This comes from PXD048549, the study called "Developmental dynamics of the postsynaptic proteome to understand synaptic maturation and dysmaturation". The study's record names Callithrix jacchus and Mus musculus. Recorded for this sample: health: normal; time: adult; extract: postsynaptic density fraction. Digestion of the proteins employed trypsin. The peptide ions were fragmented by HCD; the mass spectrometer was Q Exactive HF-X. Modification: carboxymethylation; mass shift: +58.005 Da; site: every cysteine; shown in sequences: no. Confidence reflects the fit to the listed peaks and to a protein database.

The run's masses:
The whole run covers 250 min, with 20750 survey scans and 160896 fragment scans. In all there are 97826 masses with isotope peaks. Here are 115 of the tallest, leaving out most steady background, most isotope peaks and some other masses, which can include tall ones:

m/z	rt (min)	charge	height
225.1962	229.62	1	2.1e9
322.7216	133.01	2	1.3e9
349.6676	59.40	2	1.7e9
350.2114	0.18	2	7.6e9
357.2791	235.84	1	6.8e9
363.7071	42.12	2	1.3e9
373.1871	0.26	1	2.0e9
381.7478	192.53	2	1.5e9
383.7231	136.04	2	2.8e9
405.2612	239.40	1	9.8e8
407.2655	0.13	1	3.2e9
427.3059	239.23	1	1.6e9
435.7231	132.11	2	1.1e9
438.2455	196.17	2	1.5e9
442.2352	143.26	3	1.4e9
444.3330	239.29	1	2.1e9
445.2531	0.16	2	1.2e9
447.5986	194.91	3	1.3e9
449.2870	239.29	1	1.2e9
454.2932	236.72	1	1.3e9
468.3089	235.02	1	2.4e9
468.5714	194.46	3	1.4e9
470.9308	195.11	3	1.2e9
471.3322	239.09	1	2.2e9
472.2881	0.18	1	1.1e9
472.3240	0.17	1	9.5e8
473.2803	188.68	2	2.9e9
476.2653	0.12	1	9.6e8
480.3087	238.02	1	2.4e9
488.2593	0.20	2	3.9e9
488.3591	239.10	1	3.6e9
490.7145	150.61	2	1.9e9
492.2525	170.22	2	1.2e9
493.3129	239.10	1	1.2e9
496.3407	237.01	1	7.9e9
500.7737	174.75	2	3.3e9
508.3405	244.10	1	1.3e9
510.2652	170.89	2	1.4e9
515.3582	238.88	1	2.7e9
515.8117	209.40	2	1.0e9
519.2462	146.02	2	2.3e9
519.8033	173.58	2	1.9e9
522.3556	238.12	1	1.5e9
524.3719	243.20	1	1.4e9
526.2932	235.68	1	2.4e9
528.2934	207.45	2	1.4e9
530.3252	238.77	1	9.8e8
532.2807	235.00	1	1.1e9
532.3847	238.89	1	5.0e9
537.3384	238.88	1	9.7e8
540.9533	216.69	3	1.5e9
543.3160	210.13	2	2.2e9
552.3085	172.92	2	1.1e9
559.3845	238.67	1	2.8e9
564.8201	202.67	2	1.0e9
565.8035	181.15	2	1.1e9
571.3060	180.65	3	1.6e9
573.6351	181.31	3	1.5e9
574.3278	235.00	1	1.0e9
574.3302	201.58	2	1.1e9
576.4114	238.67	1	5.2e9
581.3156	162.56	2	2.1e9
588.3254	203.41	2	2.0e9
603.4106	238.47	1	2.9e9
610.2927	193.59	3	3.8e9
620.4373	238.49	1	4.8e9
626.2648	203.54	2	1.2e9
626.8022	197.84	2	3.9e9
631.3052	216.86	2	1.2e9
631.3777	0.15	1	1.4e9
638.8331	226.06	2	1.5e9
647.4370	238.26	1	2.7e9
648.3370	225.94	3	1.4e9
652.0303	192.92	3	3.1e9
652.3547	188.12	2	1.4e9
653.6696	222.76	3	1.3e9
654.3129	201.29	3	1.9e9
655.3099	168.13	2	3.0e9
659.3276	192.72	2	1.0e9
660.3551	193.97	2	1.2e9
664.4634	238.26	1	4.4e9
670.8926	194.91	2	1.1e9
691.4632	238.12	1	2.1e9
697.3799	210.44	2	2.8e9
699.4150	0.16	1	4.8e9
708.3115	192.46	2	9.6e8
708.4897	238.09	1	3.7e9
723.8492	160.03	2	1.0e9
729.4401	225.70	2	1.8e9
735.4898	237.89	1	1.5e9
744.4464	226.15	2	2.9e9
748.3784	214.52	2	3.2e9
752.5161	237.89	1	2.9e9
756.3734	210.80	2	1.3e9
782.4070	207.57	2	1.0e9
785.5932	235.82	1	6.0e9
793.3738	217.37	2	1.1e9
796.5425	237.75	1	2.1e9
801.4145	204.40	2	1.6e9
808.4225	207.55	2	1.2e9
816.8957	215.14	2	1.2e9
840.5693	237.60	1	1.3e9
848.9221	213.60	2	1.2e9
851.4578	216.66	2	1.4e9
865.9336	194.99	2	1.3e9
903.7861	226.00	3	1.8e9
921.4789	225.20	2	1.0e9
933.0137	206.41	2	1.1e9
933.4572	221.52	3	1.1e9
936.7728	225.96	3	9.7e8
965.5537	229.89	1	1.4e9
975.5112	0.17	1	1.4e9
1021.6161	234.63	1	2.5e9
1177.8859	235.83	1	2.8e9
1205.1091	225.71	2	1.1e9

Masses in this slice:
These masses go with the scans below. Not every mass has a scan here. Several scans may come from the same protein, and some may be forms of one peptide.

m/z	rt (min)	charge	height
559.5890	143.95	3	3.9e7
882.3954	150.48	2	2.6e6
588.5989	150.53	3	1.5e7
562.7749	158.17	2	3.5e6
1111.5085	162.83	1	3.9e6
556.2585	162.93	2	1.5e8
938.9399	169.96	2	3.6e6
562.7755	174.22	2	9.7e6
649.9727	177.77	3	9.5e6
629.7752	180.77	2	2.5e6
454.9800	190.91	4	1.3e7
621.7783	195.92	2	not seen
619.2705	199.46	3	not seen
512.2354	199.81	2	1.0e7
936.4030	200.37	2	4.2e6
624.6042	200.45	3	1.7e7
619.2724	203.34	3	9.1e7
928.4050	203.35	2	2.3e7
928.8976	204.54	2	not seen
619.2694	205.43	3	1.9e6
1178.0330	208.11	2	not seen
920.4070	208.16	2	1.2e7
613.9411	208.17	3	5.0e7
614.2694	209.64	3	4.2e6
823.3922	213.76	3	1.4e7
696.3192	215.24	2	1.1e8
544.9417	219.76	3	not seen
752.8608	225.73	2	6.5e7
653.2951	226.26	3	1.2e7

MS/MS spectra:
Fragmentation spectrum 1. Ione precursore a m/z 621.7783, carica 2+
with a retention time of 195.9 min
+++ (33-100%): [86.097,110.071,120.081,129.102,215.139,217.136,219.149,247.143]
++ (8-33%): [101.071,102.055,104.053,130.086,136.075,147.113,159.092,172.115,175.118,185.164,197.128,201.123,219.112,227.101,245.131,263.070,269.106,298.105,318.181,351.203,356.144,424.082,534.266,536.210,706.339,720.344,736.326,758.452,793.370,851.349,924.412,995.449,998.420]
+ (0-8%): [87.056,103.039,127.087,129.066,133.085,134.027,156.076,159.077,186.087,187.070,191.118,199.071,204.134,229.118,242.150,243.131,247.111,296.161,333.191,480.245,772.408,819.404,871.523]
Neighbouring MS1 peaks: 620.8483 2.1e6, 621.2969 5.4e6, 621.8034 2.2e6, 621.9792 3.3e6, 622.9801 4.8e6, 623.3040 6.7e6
Hits:
#1 MLFDSICNNK [0.85]
Source protein: Guanine nucleotide-binding protein G(o) subunit alpha (GNAO1, A0A2R8P4V7)
Annotated peaks:
86.097,Imm-L/I
87.056,Imm-N
104.053,Imm-M
120.081,Imm-F
129.102,y1-H2O
130.086,y1-NH3
147.113,y1
217.136,a2
245.131,b2
536.210,y4
736.326,y6
851.349,y7
998.420,y8

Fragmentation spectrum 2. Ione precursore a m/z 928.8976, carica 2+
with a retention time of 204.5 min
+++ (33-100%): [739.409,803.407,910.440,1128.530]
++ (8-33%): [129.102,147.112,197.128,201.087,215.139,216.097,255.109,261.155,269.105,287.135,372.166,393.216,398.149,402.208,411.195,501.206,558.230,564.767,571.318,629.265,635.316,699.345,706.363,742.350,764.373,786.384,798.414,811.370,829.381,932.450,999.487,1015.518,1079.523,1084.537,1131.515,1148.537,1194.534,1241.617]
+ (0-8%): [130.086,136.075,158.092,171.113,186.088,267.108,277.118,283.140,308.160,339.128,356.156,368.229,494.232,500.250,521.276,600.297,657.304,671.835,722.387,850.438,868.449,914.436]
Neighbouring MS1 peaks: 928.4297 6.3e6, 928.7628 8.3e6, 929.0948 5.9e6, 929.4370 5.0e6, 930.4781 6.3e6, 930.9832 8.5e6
Hits:
#1 MHESLM(+15.99)LFDSICN(+0.98)NK [0.30]
Source protein: Guanine nucleotide-binding protein G(o) subunit alpha (GNAO1, A0A2R8P4V7), if the peptide is right
Annotated peaks:
129.102,y1-H2O
130.086,y1-NH3
147.112,y1
261.155,y2
269.105,b2
398.149,b3
494.232,b8-H2O^2+

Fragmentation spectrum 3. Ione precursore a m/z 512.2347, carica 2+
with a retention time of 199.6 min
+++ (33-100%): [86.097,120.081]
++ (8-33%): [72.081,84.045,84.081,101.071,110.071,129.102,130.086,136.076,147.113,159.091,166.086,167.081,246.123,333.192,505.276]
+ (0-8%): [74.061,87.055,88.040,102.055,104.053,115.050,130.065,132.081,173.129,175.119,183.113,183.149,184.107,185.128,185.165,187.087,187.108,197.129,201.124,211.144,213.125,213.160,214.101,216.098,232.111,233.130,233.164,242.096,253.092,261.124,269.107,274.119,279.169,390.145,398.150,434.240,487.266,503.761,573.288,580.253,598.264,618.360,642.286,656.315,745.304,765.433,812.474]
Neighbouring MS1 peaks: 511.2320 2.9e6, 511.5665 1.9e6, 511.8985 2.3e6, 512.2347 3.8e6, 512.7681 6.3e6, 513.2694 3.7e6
Hits:
#1 MHESLM(+15.99)LF [0.60]
Source protein: Guanine nucleotide-binding protein G(o) subunit alpha (GNAO1, A0A2R8P4V7), if the peptide is right
Annotated peaks:
84.045,Imm-E-H2O
86.097,Imm-L/I
102.055,Imm-E
104.053,Imm-M
110.071,Imm-H
120.081,Imm-F
166.086,y1
269.107,b2
279.169,y2
398.150,b3
580.253,b5-H2O
598.264,b5
745.304,b6

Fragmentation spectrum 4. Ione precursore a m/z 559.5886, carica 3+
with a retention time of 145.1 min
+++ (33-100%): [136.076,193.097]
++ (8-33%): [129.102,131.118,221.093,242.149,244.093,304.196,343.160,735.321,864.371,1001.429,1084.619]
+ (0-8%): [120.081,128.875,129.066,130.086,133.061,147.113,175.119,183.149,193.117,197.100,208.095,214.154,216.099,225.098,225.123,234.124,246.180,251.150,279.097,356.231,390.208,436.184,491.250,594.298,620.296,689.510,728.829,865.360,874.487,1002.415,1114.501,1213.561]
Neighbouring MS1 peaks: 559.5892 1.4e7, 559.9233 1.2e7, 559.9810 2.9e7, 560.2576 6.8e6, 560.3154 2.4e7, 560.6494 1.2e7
Hits:
#1 GYDQVLHEDETTNR [0.99]
Source protein: Guanine nucleotide-binding protein G(o) subunit alpha (GNAO1, A0A2R8P4V7)
Annotated peaks:
136.076,Imm-Y
175.119,y1
193.097,a2
216.099,internal-TN
221.093,b2
244.093,internal-DQ
251.150,internal-LH
279.097,internal-YD
343.160,internal-DQV
390.208,y3
491.250,y4
620.296,y5
728.829,y12^2+
735.321,y6
864.371,y7
1001.429,y8
1114.501,y9
1213.561,y10

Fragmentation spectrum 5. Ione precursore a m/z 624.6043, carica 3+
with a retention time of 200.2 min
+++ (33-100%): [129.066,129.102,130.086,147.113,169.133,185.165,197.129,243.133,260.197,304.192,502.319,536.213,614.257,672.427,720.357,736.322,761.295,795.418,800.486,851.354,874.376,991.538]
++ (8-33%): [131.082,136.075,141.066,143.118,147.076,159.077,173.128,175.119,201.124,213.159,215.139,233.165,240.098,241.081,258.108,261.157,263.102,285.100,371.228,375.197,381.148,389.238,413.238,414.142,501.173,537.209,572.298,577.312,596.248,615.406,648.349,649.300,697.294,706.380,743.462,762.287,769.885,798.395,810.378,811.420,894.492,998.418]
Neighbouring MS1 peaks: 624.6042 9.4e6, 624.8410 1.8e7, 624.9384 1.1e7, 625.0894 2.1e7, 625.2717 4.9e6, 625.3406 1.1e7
Compared with scan 1, the neutral mass is about 629.25 Da heavier. Recurring here: scan 1's y1, y4, y6, y7 and y8. Moved by the same mass: scan 1's b2 to 874.376 (b7 here).
Hits:
#1 M(+15.99)HESLM(+15.99)LFDSICNNK [0.99]
Source protein: Guanine nucleotide-binding protein G(o) subunit alpha (GNAO1, A0A2R8P4V7)
Annotated peaks:
129.102,y1-H2O
130.086,y1-NH3
131.082,y2^2+
147.113,y1
261.157,y2
285.100,b2
375.197,y3
381.148,b6^2+
414.142,b3
501.173,b4
536.213,y4
596.248,b5-H2O
614.257,b5
649.300,y5
697.294,b6-CH4SO
736.322,y6
761.295,b6
810.378,b7-CH4SO
851.354,y7
874.376,b7
998.418,y8
Further peaks fit a co-eluting peptide: IVSRPEELREDDVGTGAGLLEIK (4+, m/z 624.84): b2 213.159, y2 260.197, y3 389.238, y4 502.319, y5 615.406, y6 672.427, y7 743.462, y8 800.486

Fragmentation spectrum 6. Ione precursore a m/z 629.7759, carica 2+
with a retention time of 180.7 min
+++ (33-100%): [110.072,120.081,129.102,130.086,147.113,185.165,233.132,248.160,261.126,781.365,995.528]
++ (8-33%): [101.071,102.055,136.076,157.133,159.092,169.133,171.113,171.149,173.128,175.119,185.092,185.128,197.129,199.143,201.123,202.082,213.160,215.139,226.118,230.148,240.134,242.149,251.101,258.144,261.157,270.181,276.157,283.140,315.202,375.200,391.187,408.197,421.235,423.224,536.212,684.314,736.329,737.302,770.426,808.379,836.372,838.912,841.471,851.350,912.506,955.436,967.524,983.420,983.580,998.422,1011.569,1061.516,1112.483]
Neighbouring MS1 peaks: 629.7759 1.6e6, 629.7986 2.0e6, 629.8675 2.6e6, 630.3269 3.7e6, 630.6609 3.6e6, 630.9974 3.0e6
Compared with scan 1, the neutral mass is about 16.00 Da heavier. Shared peaks include scan 1's y1, y4, y6, y7 and y8. Shifted by that mass: scan 1's b2 to 261.126.
Hits:
#1 M(+15.99)LFDSICNNK [0.99]
Source protein: Guanine nucleotide-binding protein G(o) subunit alpha (GNAO1, A0A2R8P4V7)
Annotated peaks:
120.081,Imm-F
129.102,y1-H2O
130.086,y1-NH3
147.113,y1
197.129,b2-CH4SO
233.132,a2
261.126,b2
261.157,y2
375.200,y3
408.197,b3
536.212,y4
736.329,y6
851.350,y7
998.422,y8

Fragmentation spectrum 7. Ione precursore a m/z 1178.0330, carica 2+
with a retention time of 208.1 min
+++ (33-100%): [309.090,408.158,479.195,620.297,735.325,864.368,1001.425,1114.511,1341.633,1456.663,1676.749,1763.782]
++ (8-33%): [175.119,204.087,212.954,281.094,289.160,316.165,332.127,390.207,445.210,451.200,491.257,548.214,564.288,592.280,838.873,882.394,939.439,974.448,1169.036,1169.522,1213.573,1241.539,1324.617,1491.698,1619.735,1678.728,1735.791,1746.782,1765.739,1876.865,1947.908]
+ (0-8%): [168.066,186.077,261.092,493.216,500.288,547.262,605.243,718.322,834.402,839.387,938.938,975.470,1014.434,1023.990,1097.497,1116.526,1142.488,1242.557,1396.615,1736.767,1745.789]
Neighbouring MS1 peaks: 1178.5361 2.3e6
Against scan 4, this peptide measures about 678.31 Da heavier. Recurring here: that scan's y3, y4, y5, y6, y7, y8, y9 and y10.
Hits:
#1 FCVALSGYDQVLHEDETTNR [0.99]
Source protein: Guanine nucleotide-binding protein G(o) subunit alpha (GNAO1, A0A2R8P4V7)
Annotated peaks:
175.119,y1
261.092,internal-CV
281.094,a2
289.160,y2
309.090,b2
332.127,internal-CVA
390.207,y3
408.158,b3
445.210,internal-CVAL
451.200,a4
479.195,b4
491.257,y4
564.288,a5
592.280,b5
620.297,y5
718.322,b7-H2O
735.325,y6
838.873,y14^2+
864.368,y7
882.394,y15^2+
938.938,y16^2+
939.439,y16^2+ 13C
974.448,y17^2+
1001.425,y8
1014.434,b9
1023.990,y18^2+
1097.497,y9-NH3
1114.511,y9
1142.488,b10
1169.036,prec-H2O^2+
1169.522,prec-NH3^2+
1213.573,y10
1241.539,b11
1324.617,y11-NH3
1341.633,y11
1456.663,y12
1491.698,b13
1619.735,y13
1676.749,y14
1745.789,y15-H2O
1746.782,y15-H2O 13C
1763.782,y15
1876.865,y16
1947.908,y17

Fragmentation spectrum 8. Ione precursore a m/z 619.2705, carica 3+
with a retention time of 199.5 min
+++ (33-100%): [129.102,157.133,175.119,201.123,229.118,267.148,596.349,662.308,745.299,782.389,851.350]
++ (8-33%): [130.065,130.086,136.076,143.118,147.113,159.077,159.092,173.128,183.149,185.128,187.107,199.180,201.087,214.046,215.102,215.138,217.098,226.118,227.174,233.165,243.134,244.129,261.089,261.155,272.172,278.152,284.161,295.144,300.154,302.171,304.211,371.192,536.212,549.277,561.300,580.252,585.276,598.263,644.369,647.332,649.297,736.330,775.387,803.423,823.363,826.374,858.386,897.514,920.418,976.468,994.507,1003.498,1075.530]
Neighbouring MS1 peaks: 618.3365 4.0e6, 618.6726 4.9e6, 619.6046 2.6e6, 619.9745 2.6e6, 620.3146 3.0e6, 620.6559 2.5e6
Against scan 5, this peptide measures about 16.00 Da lighter. Recurring here: scan 5's y1, y2, y4, y5, y6 and y7. Moved by the same mass: scan 5's b5 to 598.263, b6 to 745.299, b7 to 858.386.
Hits:
#1 MHESLM(+15.99)LFDSICNNK [0.98]
Source protein: Guanine nucleotide-binding protein G(o) subunit alpha (GNAO1, A0A2R8P4V7)
Annotated peaks:
129.102,y1-H2O
130.086,y1-NH3
147.113,y1
244.129,y2-NH3
261.155,y2
536.212,y4
580.252,b5-H2O
598.263,b5
649.297,y5
736.330,y6
745.299,b6
851.350,y7
858.386,b7

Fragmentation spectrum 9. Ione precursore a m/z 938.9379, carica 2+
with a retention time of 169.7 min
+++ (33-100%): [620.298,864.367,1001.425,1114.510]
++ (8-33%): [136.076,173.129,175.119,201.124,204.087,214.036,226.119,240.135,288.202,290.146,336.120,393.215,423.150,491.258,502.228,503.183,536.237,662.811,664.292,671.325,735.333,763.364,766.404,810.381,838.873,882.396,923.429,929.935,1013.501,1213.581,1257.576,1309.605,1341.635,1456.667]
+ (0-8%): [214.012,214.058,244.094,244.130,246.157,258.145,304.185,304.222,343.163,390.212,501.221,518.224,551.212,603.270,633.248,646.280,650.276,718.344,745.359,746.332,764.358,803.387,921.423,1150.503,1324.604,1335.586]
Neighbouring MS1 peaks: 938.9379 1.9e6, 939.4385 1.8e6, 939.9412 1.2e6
Relative to scan 4, this peptide measures about 200.12 Da heavier. Shared peaks include scan 4's y3, y4, y5, y6, y7, y8, y9 and y10.
Hits:
#1 LSGYDQVLHEDETTNR [0.99]
Source protein: Guanine nucleotide-binding protein G(o) subunit alpha (GNAO1, A0A2R8P4V7)
Annotated peaks:
136.076,Imm-Y
173.129,a2
175.119,y1
201.124,b2
240.135,b3-H2O
244.094,internal-DQ
258.145,b3
336.120,internal-GYD
343.163,internal-DQV
390.212,y3
423.150,internal-SGYD
491.258,y4
501.221,y8^2+
518.224,b5-H2O
536.237,b5
603.270,y5-NH3
620.298,y5
646.280,b6-H2O
662.811,y11-NH3^2+
664.292,b6
671.325,y11^2+
735.333,y6
745.359,b7-H2O
746.332,b7-NH3
763.364,b7
810.381,y13^2+
838.873,y14^2+
864.367,y7
882.396,y15^2+
929.935,prec-H2O^2+
1001.425,y8
1013.501,b9
1114.510,y9
1213.581,y10
1257.576,b11
1324.604,y11-NH3
1341.635,y11
1456.667,y12

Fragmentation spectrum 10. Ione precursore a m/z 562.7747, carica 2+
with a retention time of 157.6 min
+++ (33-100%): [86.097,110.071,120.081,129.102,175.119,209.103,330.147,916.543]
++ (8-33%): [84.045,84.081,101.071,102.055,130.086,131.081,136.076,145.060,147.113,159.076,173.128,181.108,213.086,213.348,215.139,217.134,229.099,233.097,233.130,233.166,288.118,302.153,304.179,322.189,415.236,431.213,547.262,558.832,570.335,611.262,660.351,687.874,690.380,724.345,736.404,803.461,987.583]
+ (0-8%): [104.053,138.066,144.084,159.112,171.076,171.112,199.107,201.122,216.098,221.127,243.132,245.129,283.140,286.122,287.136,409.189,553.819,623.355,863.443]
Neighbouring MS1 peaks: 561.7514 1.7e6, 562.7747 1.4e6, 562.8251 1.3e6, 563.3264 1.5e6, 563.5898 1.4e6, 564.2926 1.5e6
Hits:
#1 SAELLSAM(+15.99)MR [0.35]
#2 SAELLSAMM(+15.99)R [0.30]
Same sequence; the site is what is uncertain.
Source protein: Guanine nucleotide-binding protein G(o) subunit alpha (GNAO1, A0A2R8P4V7), if the peptide is right
Annotated peaks, assuming the first:
84.045,Imm-E-H2O
86.097,Imm-L/I
102.055,Imm-E
104.053,Imm-M
131.081,a2
159.076,b2
175.119,y1
288.118,b3
547.262,y5-CH4SO
611.262,y5
660.351,y6-CH4SO
724.345,y6

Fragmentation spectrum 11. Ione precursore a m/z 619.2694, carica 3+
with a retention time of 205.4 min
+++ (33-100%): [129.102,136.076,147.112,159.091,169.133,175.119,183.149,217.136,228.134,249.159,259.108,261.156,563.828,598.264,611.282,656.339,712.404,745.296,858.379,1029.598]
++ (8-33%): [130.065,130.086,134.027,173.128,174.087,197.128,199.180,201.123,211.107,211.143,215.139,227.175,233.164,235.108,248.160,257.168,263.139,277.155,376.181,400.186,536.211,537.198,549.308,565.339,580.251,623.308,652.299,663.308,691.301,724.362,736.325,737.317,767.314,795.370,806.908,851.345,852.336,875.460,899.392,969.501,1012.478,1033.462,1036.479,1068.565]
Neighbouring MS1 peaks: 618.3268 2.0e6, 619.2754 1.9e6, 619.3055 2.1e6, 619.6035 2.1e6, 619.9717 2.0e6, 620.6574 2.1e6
Same precursor as scan 8, but 6 min later. Recurring here: scan 8's b5, b6, b7, y1, y2, y4, y6 and y7.
Hits:
#1 MHESLM(+15.99)LFDSICNNK [0.90]
Source protein: Guanine nucleotide-binding protein G(o) subunit alpha (GNAO1, A0A2R8P4V7)
Annotated peaks:
129.102,y1-H2O
130.086,y1-NH3
147.112,y1
261.156,y2
536.211,y4
580.251,b5-H2O
598.264,b5
736.325,y6
745.296,b6
851.345,y7
858.379,b7

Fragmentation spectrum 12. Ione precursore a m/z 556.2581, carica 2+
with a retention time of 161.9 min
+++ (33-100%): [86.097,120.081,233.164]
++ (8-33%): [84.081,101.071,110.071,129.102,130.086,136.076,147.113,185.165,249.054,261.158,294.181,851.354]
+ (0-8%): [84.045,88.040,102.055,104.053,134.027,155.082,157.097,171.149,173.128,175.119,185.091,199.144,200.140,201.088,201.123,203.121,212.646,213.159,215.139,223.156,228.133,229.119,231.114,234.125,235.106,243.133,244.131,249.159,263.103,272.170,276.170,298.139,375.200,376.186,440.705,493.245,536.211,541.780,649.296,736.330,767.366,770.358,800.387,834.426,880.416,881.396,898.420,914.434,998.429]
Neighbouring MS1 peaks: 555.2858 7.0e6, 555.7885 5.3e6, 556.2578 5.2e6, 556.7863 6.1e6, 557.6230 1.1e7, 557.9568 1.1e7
Against scan 1, this peptide measures about 131.04 Da lighter. Recurring here: scan 1's y1, y4, y6 and y8.
Hits:
#1 LFDSICNNK [0.99]
Source protein: Guanine nucleotide-binding protein G(o) subunit alpha (GNAO1, A0A2R8P4V7) (or a close relative)
Annotated peaks:
84.081,Imm-K-NH3
86.097,Imm-L/I
88.040,Imm-D
120.081,Imm-F
129.102,y1-H2O
130.086,y1-NH3
147.113,y1
173.128,internal-SI-CO
201.123,internal-SI
233.164,a2
235.106,internal-FD-CO
244.131,y2-NH3
261.158,b2
263.103,internal-FD
375.200,y3
376.186,b3
536.211,y4
649.296,y5
736.330,y6
851.354,b7
998.429,y8

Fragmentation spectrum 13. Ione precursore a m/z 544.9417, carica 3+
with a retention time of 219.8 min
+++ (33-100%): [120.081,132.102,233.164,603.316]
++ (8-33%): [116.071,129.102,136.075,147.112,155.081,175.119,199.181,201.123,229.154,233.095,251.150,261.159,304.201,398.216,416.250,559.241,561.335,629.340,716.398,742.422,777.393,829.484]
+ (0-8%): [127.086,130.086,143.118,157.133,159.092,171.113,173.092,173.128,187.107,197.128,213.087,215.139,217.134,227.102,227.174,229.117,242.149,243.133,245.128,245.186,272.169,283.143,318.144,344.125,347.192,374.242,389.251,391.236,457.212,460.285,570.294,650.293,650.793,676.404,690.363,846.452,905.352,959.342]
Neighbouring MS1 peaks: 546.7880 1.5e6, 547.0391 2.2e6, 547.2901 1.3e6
Hits:
#1 KWIHCFEDVTAII [0.55]
Source protein: Guanine nucleotide-binding protein G(o) subunit alpha (GNAO1, A0A2R8P4V7), if the peptide is right
Annotated peaks:
120.081,Imm-F
132.102,y1
159.092,Imm-W
227.174,y2-H2O
245.186,y2
559.241,b8^2+
650.293,b10-H2O^2+
650.793,b10-NH3^2+

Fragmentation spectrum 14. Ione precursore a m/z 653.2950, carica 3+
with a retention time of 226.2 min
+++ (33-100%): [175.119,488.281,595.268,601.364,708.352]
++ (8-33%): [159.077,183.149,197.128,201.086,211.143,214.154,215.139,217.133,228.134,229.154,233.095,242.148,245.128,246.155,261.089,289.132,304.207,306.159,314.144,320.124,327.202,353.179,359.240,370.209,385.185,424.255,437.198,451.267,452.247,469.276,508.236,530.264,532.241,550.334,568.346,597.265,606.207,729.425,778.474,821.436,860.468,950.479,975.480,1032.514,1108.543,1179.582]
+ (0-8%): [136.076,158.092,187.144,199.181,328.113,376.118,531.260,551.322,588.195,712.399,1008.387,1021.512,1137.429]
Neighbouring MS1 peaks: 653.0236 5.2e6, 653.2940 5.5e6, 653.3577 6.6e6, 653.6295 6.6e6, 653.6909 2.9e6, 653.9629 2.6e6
Hits:
#1 MEDTEPFSAELLSAMMR [0.99]
Source protein: Guanine nucleotide-binding protein G(o) subunit alpha (GNAO1, A0A2R8P4V7)
Annotated peaks:
158.092,y1-NH3
175.119,y1
233.095,a2
261.089,b2
289.132,y2-NH3
306.159,y2
376.118,b3
437.198,y3
508.236,y4
532.241,internal-PFSAE
588.195,b5-H2O
595.268,y5
606.207,b5
708.352,y6
821.436,y7
950.479,y8
1008.387,b9
1021.512,y9
1108.543,y10
1137.429,b10

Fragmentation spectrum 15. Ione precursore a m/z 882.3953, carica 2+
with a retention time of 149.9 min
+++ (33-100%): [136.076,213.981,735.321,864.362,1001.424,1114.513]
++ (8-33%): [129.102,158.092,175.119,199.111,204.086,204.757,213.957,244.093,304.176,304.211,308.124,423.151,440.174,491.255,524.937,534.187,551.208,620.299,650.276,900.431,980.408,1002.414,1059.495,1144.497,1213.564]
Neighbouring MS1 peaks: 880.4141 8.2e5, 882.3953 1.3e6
Relative to scan 4, the neutral mass is about 87.03 Da heavier. Shared peaks include scan 4's y1, y4, y5, y6, y7, y8, y9 and y10. Shifted by that mass: scan 4's b2 to 308.124 (b3 here).
Hits:
#1 SGYDQVLHEDETTNR [0.99]
Source protein: Guanine nucleotide-binding protein G(o) subunit alpha (GNAO1, A0A2R8P4V7)
Annotated peaks:
136.076,Imm-Y
158.092,y1-NH3
175.119,y1
244.093,internal-DQ
308.124,b3
423.151,b4
491.255,y4
534.187,b5-NH3
551.208,b5
620.299,y5
650.276,b6
735.321,y6
864.362,y7
900.431,b8
1001.424,y8
1114.513,y9
1144.497,b10
1213.564,y10

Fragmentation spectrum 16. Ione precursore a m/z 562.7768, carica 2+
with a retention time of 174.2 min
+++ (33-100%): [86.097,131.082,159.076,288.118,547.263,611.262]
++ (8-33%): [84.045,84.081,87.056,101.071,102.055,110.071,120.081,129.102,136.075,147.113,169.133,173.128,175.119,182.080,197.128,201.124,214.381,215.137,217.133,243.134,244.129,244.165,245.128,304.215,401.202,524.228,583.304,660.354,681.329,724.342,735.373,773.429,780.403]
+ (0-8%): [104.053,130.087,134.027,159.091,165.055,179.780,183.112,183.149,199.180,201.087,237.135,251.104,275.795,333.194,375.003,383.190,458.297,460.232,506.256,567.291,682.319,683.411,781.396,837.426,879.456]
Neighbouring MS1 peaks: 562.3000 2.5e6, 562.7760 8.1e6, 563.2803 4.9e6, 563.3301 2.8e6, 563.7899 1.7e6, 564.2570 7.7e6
Hits:
#1 SAELLSAM(+15.99)MR [0.50]
#2 SAELLSAMM(+15.99)R [0.50]
Same sequence; the site is what is uncertain.
Source protein: Guanine nucleotide-binding protein G(o) subunit alpha (GNAO1, A0A2R8P4V7)
Annotated peaks, assuming the first:
84.045,Imm-E-H2O
86.097,Imm-L/I
102.055,Imm-E
104.053,Imm-M
131.082,a2
159.076,b2
175.119,y1
288.118,b3
383.190,b4-H2O
401.202,b4
460.232,y4-CH4SO
524.228,y4
547.263,y5-CH4SO
583.304,b6-H2O
611.262,y5
724.342,y6
773.429,y7-CH4SO
837.426,y7

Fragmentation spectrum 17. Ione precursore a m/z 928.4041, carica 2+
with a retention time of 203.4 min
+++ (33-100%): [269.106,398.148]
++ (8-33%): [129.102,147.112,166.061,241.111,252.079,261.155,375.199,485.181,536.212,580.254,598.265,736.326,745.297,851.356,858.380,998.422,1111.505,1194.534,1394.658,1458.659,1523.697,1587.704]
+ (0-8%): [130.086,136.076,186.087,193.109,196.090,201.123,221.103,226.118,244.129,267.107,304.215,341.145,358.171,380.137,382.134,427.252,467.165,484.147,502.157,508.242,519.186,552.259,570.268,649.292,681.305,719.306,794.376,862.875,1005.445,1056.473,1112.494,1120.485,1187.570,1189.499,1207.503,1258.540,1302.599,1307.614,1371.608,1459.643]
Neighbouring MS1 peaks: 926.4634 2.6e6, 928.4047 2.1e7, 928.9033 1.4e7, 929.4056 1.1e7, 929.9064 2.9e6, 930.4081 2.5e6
The same neutral mass as scan 8, at another charge, but 4 min later. Recurring here: scan 8's b6, b7, y1, y2, y4, y5, y6 and y7.
Hits:
#1 MHESLM(+15.99)LFDSICNNK [0.99]
Source protein: Guanine nucleotide-binding protein G(o) subunit alpha (GNAO1, A0A2R8P4V7)
Annotated peaks:
129.102,y1-H2O
130.086,y1-NH3
147.112,y1
201.123,internal-SL
241.111,a2
244.129,y2-NH3
261.155,y2
267.107,internal-HE
269.106,b2
358.171,y3-NH3
375.199,y3
380.137,b3-H2O
398.148,b3
467.165,b4-H2O
485.181,b4
519.186,y4-NH3
536.212,y4
570.268,a5
580.254,b5-H2O
598.265,b5
649.292,y5
681.305,b6-CH4SO
719.306,y6-NH3
736.326,y6
745.297,b6
851.356,y7
858.380,b7
862.875,y14^2+
998.422,y8
1005.445,b8
1056.473,b9-CH4SO
1111.505,y9
1120.485,b9
1189.499,b10-H2O
1207.503,b10
1258.540,y10
1302.599,b11-H2O
1371.608,y11
1394.658,y12-CH4SO
1458.659,y12
1523.697,y13-CH4SO
1587.704,y13

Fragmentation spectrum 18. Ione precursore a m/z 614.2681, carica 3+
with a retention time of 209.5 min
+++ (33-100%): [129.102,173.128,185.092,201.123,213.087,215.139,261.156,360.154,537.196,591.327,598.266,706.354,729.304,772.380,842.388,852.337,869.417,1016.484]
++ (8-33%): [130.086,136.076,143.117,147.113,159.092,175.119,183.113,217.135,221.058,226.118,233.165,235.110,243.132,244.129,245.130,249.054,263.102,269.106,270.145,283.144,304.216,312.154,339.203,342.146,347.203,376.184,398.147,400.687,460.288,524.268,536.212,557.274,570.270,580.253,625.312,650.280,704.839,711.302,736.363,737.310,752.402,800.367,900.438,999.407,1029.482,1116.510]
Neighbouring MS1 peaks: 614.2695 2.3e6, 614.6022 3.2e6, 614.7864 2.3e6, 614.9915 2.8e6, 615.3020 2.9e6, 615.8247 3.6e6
Compared with scan 11, this peptide measures about 15.00 Da lighter. Recurring here: scan 11's b5, y1 and y2.
Hits:
#1 MHESLMLFDSICN(+0.98)NK [0.95]
Source protein: Guanine nucleotide-binding protein G(o) subunit alpha (GNAO1, A0A2R8P4V7)
Annotated peaks:
129.102,y1-H2O
130.086,y1-NH3
147.113,y1
244.129,y2-NH3
261.156,y2
269.106,b2
360.154,y6-H2O^2+
376.184,y3
398.147,b3
537.196,y4
570.270,a5
580.253,b5-H2O
598.266,b5
650.280,y5
729.304,b6
737.310,y6
842.388,b7
852.337,y7
999.407,y8

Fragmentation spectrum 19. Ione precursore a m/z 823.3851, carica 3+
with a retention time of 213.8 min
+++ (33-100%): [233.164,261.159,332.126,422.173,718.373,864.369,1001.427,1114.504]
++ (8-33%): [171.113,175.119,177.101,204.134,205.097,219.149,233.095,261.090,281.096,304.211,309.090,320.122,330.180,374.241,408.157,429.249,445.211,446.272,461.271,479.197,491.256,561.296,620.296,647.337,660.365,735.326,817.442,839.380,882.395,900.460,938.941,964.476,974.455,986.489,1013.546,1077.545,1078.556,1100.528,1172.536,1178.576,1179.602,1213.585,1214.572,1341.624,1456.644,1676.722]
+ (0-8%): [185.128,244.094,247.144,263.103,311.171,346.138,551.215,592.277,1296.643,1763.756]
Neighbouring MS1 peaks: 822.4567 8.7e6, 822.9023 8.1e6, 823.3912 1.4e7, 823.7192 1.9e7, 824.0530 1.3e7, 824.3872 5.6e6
Against scan 7, this peptide measures about 113.08 Da heavier. The peaks in common include scan 7's y10, y11, y12, y14, y15, y15^2+, y16^2+ and y17^2+. Moved by the same mass: scan 7's b2 to 422.173 (b3 here), b4 to 592.277 (b5 here).
Hits:
#1 IFCVALSGYDQVLHEDETTNR [0.99]
Source protein: Guanine nucleotide-binding protein G(o) subunit alpha (GNAO1, A0A2R8P4V7)
Annotated peaks:
171.113,internal-VA
175.119,y1
185.128,internal-AL
233.095,internal-CV-CO
233.164,a2
244.094,internal-DQ
261.090,internal-CV
261.159,b2
281.096,internal-FC-CO
309.090,internal-FC
332.126,internal-CVA
408.157,internal-FCV
422.173,b3
445.211,internal-CVAL
479.197,internal-FCVA
491.256,y4
592.277,b5
620.296,y5
735.326,y6
864.369,y7
882.395,y15^2+
938.941,y16^2+
974.455,y17^2+
1001.427,y8
1114.504,y9
1213.585,y10
1341.624,y11
1456.644,y12
1676.722,y14
1763.756,y15

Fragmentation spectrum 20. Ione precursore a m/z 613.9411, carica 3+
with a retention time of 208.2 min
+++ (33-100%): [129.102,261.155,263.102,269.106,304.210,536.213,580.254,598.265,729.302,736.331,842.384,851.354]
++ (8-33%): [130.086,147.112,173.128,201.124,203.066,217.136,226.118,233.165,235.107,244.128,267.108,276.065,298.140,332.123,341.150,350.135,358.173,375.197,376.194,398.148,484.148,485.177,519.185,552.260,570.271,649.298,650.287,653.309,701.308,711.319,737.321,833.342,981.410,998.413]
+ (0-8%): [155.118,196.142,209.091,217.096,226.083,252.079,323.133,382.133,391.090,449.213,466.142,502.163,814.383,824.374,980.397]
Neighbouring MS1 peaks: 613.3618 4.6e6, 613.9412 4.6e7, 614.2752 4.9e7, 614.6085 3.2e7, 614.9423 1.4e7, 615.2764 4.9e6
Compared with scan 18, the neutral mass is about 0.98 Da lighter. Shared peaks include scan 18's b2, b3, b5, b6, b7, y1 and y2. Moved by the same mass: scan 18's y3 to 375.197, y4 to 536.213, y5 to 649.298, y6 to 736.331, y7 to 851.354.
Hits:
#1 MHESLMLFDSICNNK [0.99]
Source protein: Guanine nucleotide-binding protein G(o) subunit alpha (GNAO1, A0A2R8P4V7)
Annotated peaks:
129.102,y1-H2O
130.086,y1-NH3
147.112,y1
173.128,internal-SL-CO
201.124,internal-SL
203.066,internal-DS
235.107,internal-FD-CO
244.128,y2-NH3
261.155,y2
263.102,internal-FD
267.108,internal-HE
269.106,b2
276.065,internal-CN
332.123,internal-FDS-H2O
350.135,internal-FDS
358.173,y3-NH3
375.197,y3
398.148,b3
485.177,b4
519.185,y4-NH3
536.213,y4
570.271,a5
580.254,b5-H2O
598.265,b5
649.298,y5
701.308,a6
729.302,b6
736.331,y6
824.374,b7-H2O
833.342,y7-H2O
842.384,b7
851.354,y7
980.397,y8-H2O
981.410,y8-NH3
998.413,y8

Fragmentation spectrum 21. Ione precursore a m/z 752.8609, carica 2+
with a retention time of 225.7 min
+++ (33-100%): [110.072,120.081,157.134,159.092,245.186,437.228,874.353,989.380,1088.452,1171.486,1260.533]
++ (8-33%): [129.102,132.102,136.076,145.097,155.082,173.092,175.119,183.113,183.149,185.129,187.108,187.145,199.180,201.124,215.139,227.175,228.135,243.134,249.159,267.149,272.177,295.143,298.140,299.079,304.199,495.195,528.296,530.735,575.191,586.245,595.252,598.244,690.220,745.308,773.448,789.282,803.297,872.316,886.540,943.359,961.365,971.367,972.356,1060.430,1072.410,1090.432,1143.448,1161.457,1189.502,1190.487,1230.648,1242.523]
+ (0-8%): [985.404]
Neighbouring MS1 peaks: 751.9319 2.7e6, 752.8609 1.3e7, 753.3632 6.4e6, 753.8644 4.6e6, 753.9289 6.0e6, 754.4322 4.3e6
Hits:
#1 WIHCFEDVTAII [0.99]
Source protein: Guanine nucleotide-binding protein G(o) subunit alpha (GNAO1, A0A2R8P4V7)
Annotated peaks:
110.072,Imm-H
120.081,Imm-F
132.102,y1
145.097,internal-TA-CO
155.082,internal-TA-H2O
157.134,internal-AI-CO
159.092,Imm-W
173.092,internal-TA
183.113,internal-VT-H2O
185.129,internal-AI
201.124,internal-VT
227.175,y2-H2O
245.186,y2
272.177,a2
299.079,internal-HC
437.228,b3
495.195,b7^2+
575.191,internal-HCFE
586.245,b9-H2O^2+
595.252,b9^2+
598.244,b4
745.308,b5
874.353,b6
971.367,b7-H2O
989.380,b7
1088.452,b8
1171.486,b9-H2O
1189.502,b9
1242.523,b10-H2O
1260.533,b10

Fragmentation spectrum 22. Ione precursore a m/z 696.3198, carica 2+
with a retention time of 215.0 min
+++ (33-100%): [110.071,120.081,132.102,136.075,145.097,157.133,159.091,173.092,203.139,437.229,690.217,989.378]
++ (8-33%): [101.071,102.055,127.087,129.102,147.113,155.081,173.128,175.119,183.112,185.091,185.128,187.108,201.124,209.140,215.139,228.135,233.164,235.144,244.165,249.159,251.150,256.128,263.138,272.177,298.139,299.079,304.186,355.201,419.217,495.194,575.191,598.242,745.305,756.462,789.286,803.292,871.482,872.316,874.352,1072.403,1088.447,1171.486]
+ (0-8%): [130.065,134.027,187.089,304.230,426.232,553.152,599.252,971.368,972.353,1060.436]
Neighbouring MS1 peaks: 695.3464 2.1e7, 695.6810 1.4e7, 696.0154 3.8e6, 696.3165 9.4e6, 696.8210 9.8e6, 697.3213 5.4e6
Against scan 21, the neutral mass is about 113.08 Da lighter. The peaks in common include scan 21's b3, b4, b5, b6, b7, b7^2+, b8 and y1.
Hits:
#1 WIHCFEDVTAI [0.99]
Source protein: Guanine nucleotide-binding protein G(o) subunit alpha (GNAO1, A0A2R8P4V7)
Annotated peaks:
102.055,Imm-E
110.071,Imm-H
120.081,Imm-F
132.102,y1
145.097,internal-TA-CO
155.081,internal-TA-H2O
159.091,Imm-W
173.092,internal-TA
173.128,internal-VT-CO
183.112,internal-VT-H2O
185.128,y2-H2O
201.124,internal-VT
203.139,y2
251.150,internal-IH
272.177,a2
299.079,internal-HC
304.186,y3
419.217,b3-H2O
437.229,b3
495.194,b7^2+
575.191,internal-HCFE
598.242,b4
745.305,b5
874.352,b6
971.368,b7-H2O
989.378,b7
1088.447,b8
1171.486,b9-H2O

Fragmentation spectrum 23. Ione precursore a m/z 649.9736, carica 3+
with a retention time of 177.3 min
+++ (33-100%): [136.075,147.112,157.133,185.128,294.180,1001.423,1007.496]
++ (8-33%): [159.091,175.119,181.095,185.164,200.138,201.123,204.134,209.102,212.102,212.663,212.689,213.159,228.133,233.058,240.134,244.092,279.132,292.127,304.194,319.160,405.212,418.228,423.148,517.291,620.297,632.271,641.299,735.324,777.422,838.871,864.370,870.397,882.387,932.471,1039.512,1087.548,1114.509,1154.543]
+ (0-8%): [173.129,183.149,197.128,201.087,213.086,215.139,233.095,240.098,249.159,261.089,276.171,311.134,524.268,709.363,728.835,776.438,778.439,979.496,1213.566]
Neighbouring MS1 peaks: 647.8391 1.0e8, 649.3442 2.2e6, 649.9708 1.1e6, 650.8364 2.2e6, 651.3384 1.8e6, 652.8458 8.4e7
Relative to scan 9, the neutral mass is about 71.04 Da heavier. Shared peaks include scan 9's y1, y5, y7, y8, y9, y14^2+ and y15^2+. Shifted by that mass: that scan's b6 to 735.324 (b7 here).
Hits:
#1 ALSGYDQVLHEDETTNR [0.99]
Source protein: Guanine nucleotide-binding protein G(o) subunit alpha (GNAO1, A0A2R8P4V7)
Annotated peaks:
136.075,Imm-Y
157.133,a2
175.119,y1
185.128,b2
423.148,internal-SGYD
620.297,y5
728.835,y12^2+
735.324,b7
838.871,y14^2+
864.370,y7
882.387,y15^2+
1001.423,y8
1114.509,y9
1213.566,b11

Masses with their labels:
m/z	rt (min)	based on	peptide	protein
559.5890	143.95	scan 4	GYDQVLHEDETTNR	GNAO1
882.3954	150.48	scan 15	SGYDQVLHEDETTNR	GNAO1
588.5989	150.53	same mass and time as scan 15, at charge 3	SGYDQVLHEDETTNR	GNAO1
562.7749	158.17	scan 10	SAELLSAM(+15.99)MR (only a guess)	GNAO1, if the peptide is right
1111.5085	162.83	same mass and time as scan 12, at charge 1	LFDSICNNK	GNAO1 (or a close relative)
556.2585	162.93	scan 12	LFDSICNNK	GNAO1 (or a close relative)
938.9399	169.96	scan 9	LSGYDQVLHEDETTNR	GNAO1
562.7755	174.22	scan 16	SAELLSAM(+15.99)MR (site uncertain)	GNAO1
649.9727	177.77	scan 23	ALSGYDQVLHEDETTNR	GNAO1
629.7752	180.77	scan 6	M(+15.99)LFDSICNNK	GNAO1
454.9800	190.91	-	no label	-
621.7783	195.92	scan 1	MLFDSICNNK	GNAO1
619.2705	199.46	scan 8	MHESLM(+15.99)LFDSICNNK	GNAO1
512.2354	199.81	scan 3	MHESLM(+15.99)LF (uncertain)	GNAO1, if the peptide is right
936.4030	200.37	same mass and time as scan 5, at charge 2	M(+15.99)HESLM(+15.99)LFDSICNNK	GNAO1
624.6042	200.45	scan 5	M(+15.99)HESLM(+15.99)LFDSICNNK	GNAO1
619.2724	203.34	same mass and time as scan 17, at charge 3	MHESLM(+15.99)LFDSICNNK	GNAO1
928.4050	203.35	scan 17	MHESLM(+15.99)LFDSICNNK	GNAO1
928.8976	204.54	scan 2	MHESLM(+15.99)LFDSICN(+0.98)NK (only a guess)	GNAO1, if the peptide is right
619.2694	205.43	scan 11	MHESLM(+15.99)LFDSICNNK	GNAO1
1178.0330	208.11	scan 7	FCVALSGYDQVLHEDETTNR	GNAO1
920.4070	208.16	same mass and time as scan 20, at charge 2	MHESLMLFDSICNNK	GNAO1
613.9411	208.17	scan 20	MHESLMLFDSICNNK	GNAO1
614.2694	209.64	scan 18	MHESLMLFDSICN(+0.98)NK	GNAO1
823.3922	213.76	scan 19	IFCVALSGYDQVLHEDETTNR	GNAO1
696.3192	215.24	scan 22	WIHCFEDVTAI	GNAO1
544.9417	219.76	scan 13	KWIHCFEDVTAII (uncertain)	GNAO1, if the peptide is right
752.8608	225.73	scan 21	WIHCFEDVTAII	GNAO1
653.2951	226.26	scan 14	MEDTEPFSAELLSAMMR	GNAO1

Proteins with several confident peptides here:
- Scans 1, 4, 5, 6, 7, 8, 9, 11, 12, 14, 15, 16, 17, 18, 19, 20, 21, 22 and 23: 13 peptides of Guanine nucleotide-binding protein G(o) subunit alpha (GNAO1, A0A2R8P4V7). These scans cover residues 114-130 and 212-258 of its 354 residues. 1 of the peptides could also come from a close relative. Scans 2, 3, 10 and 13 may belong here too.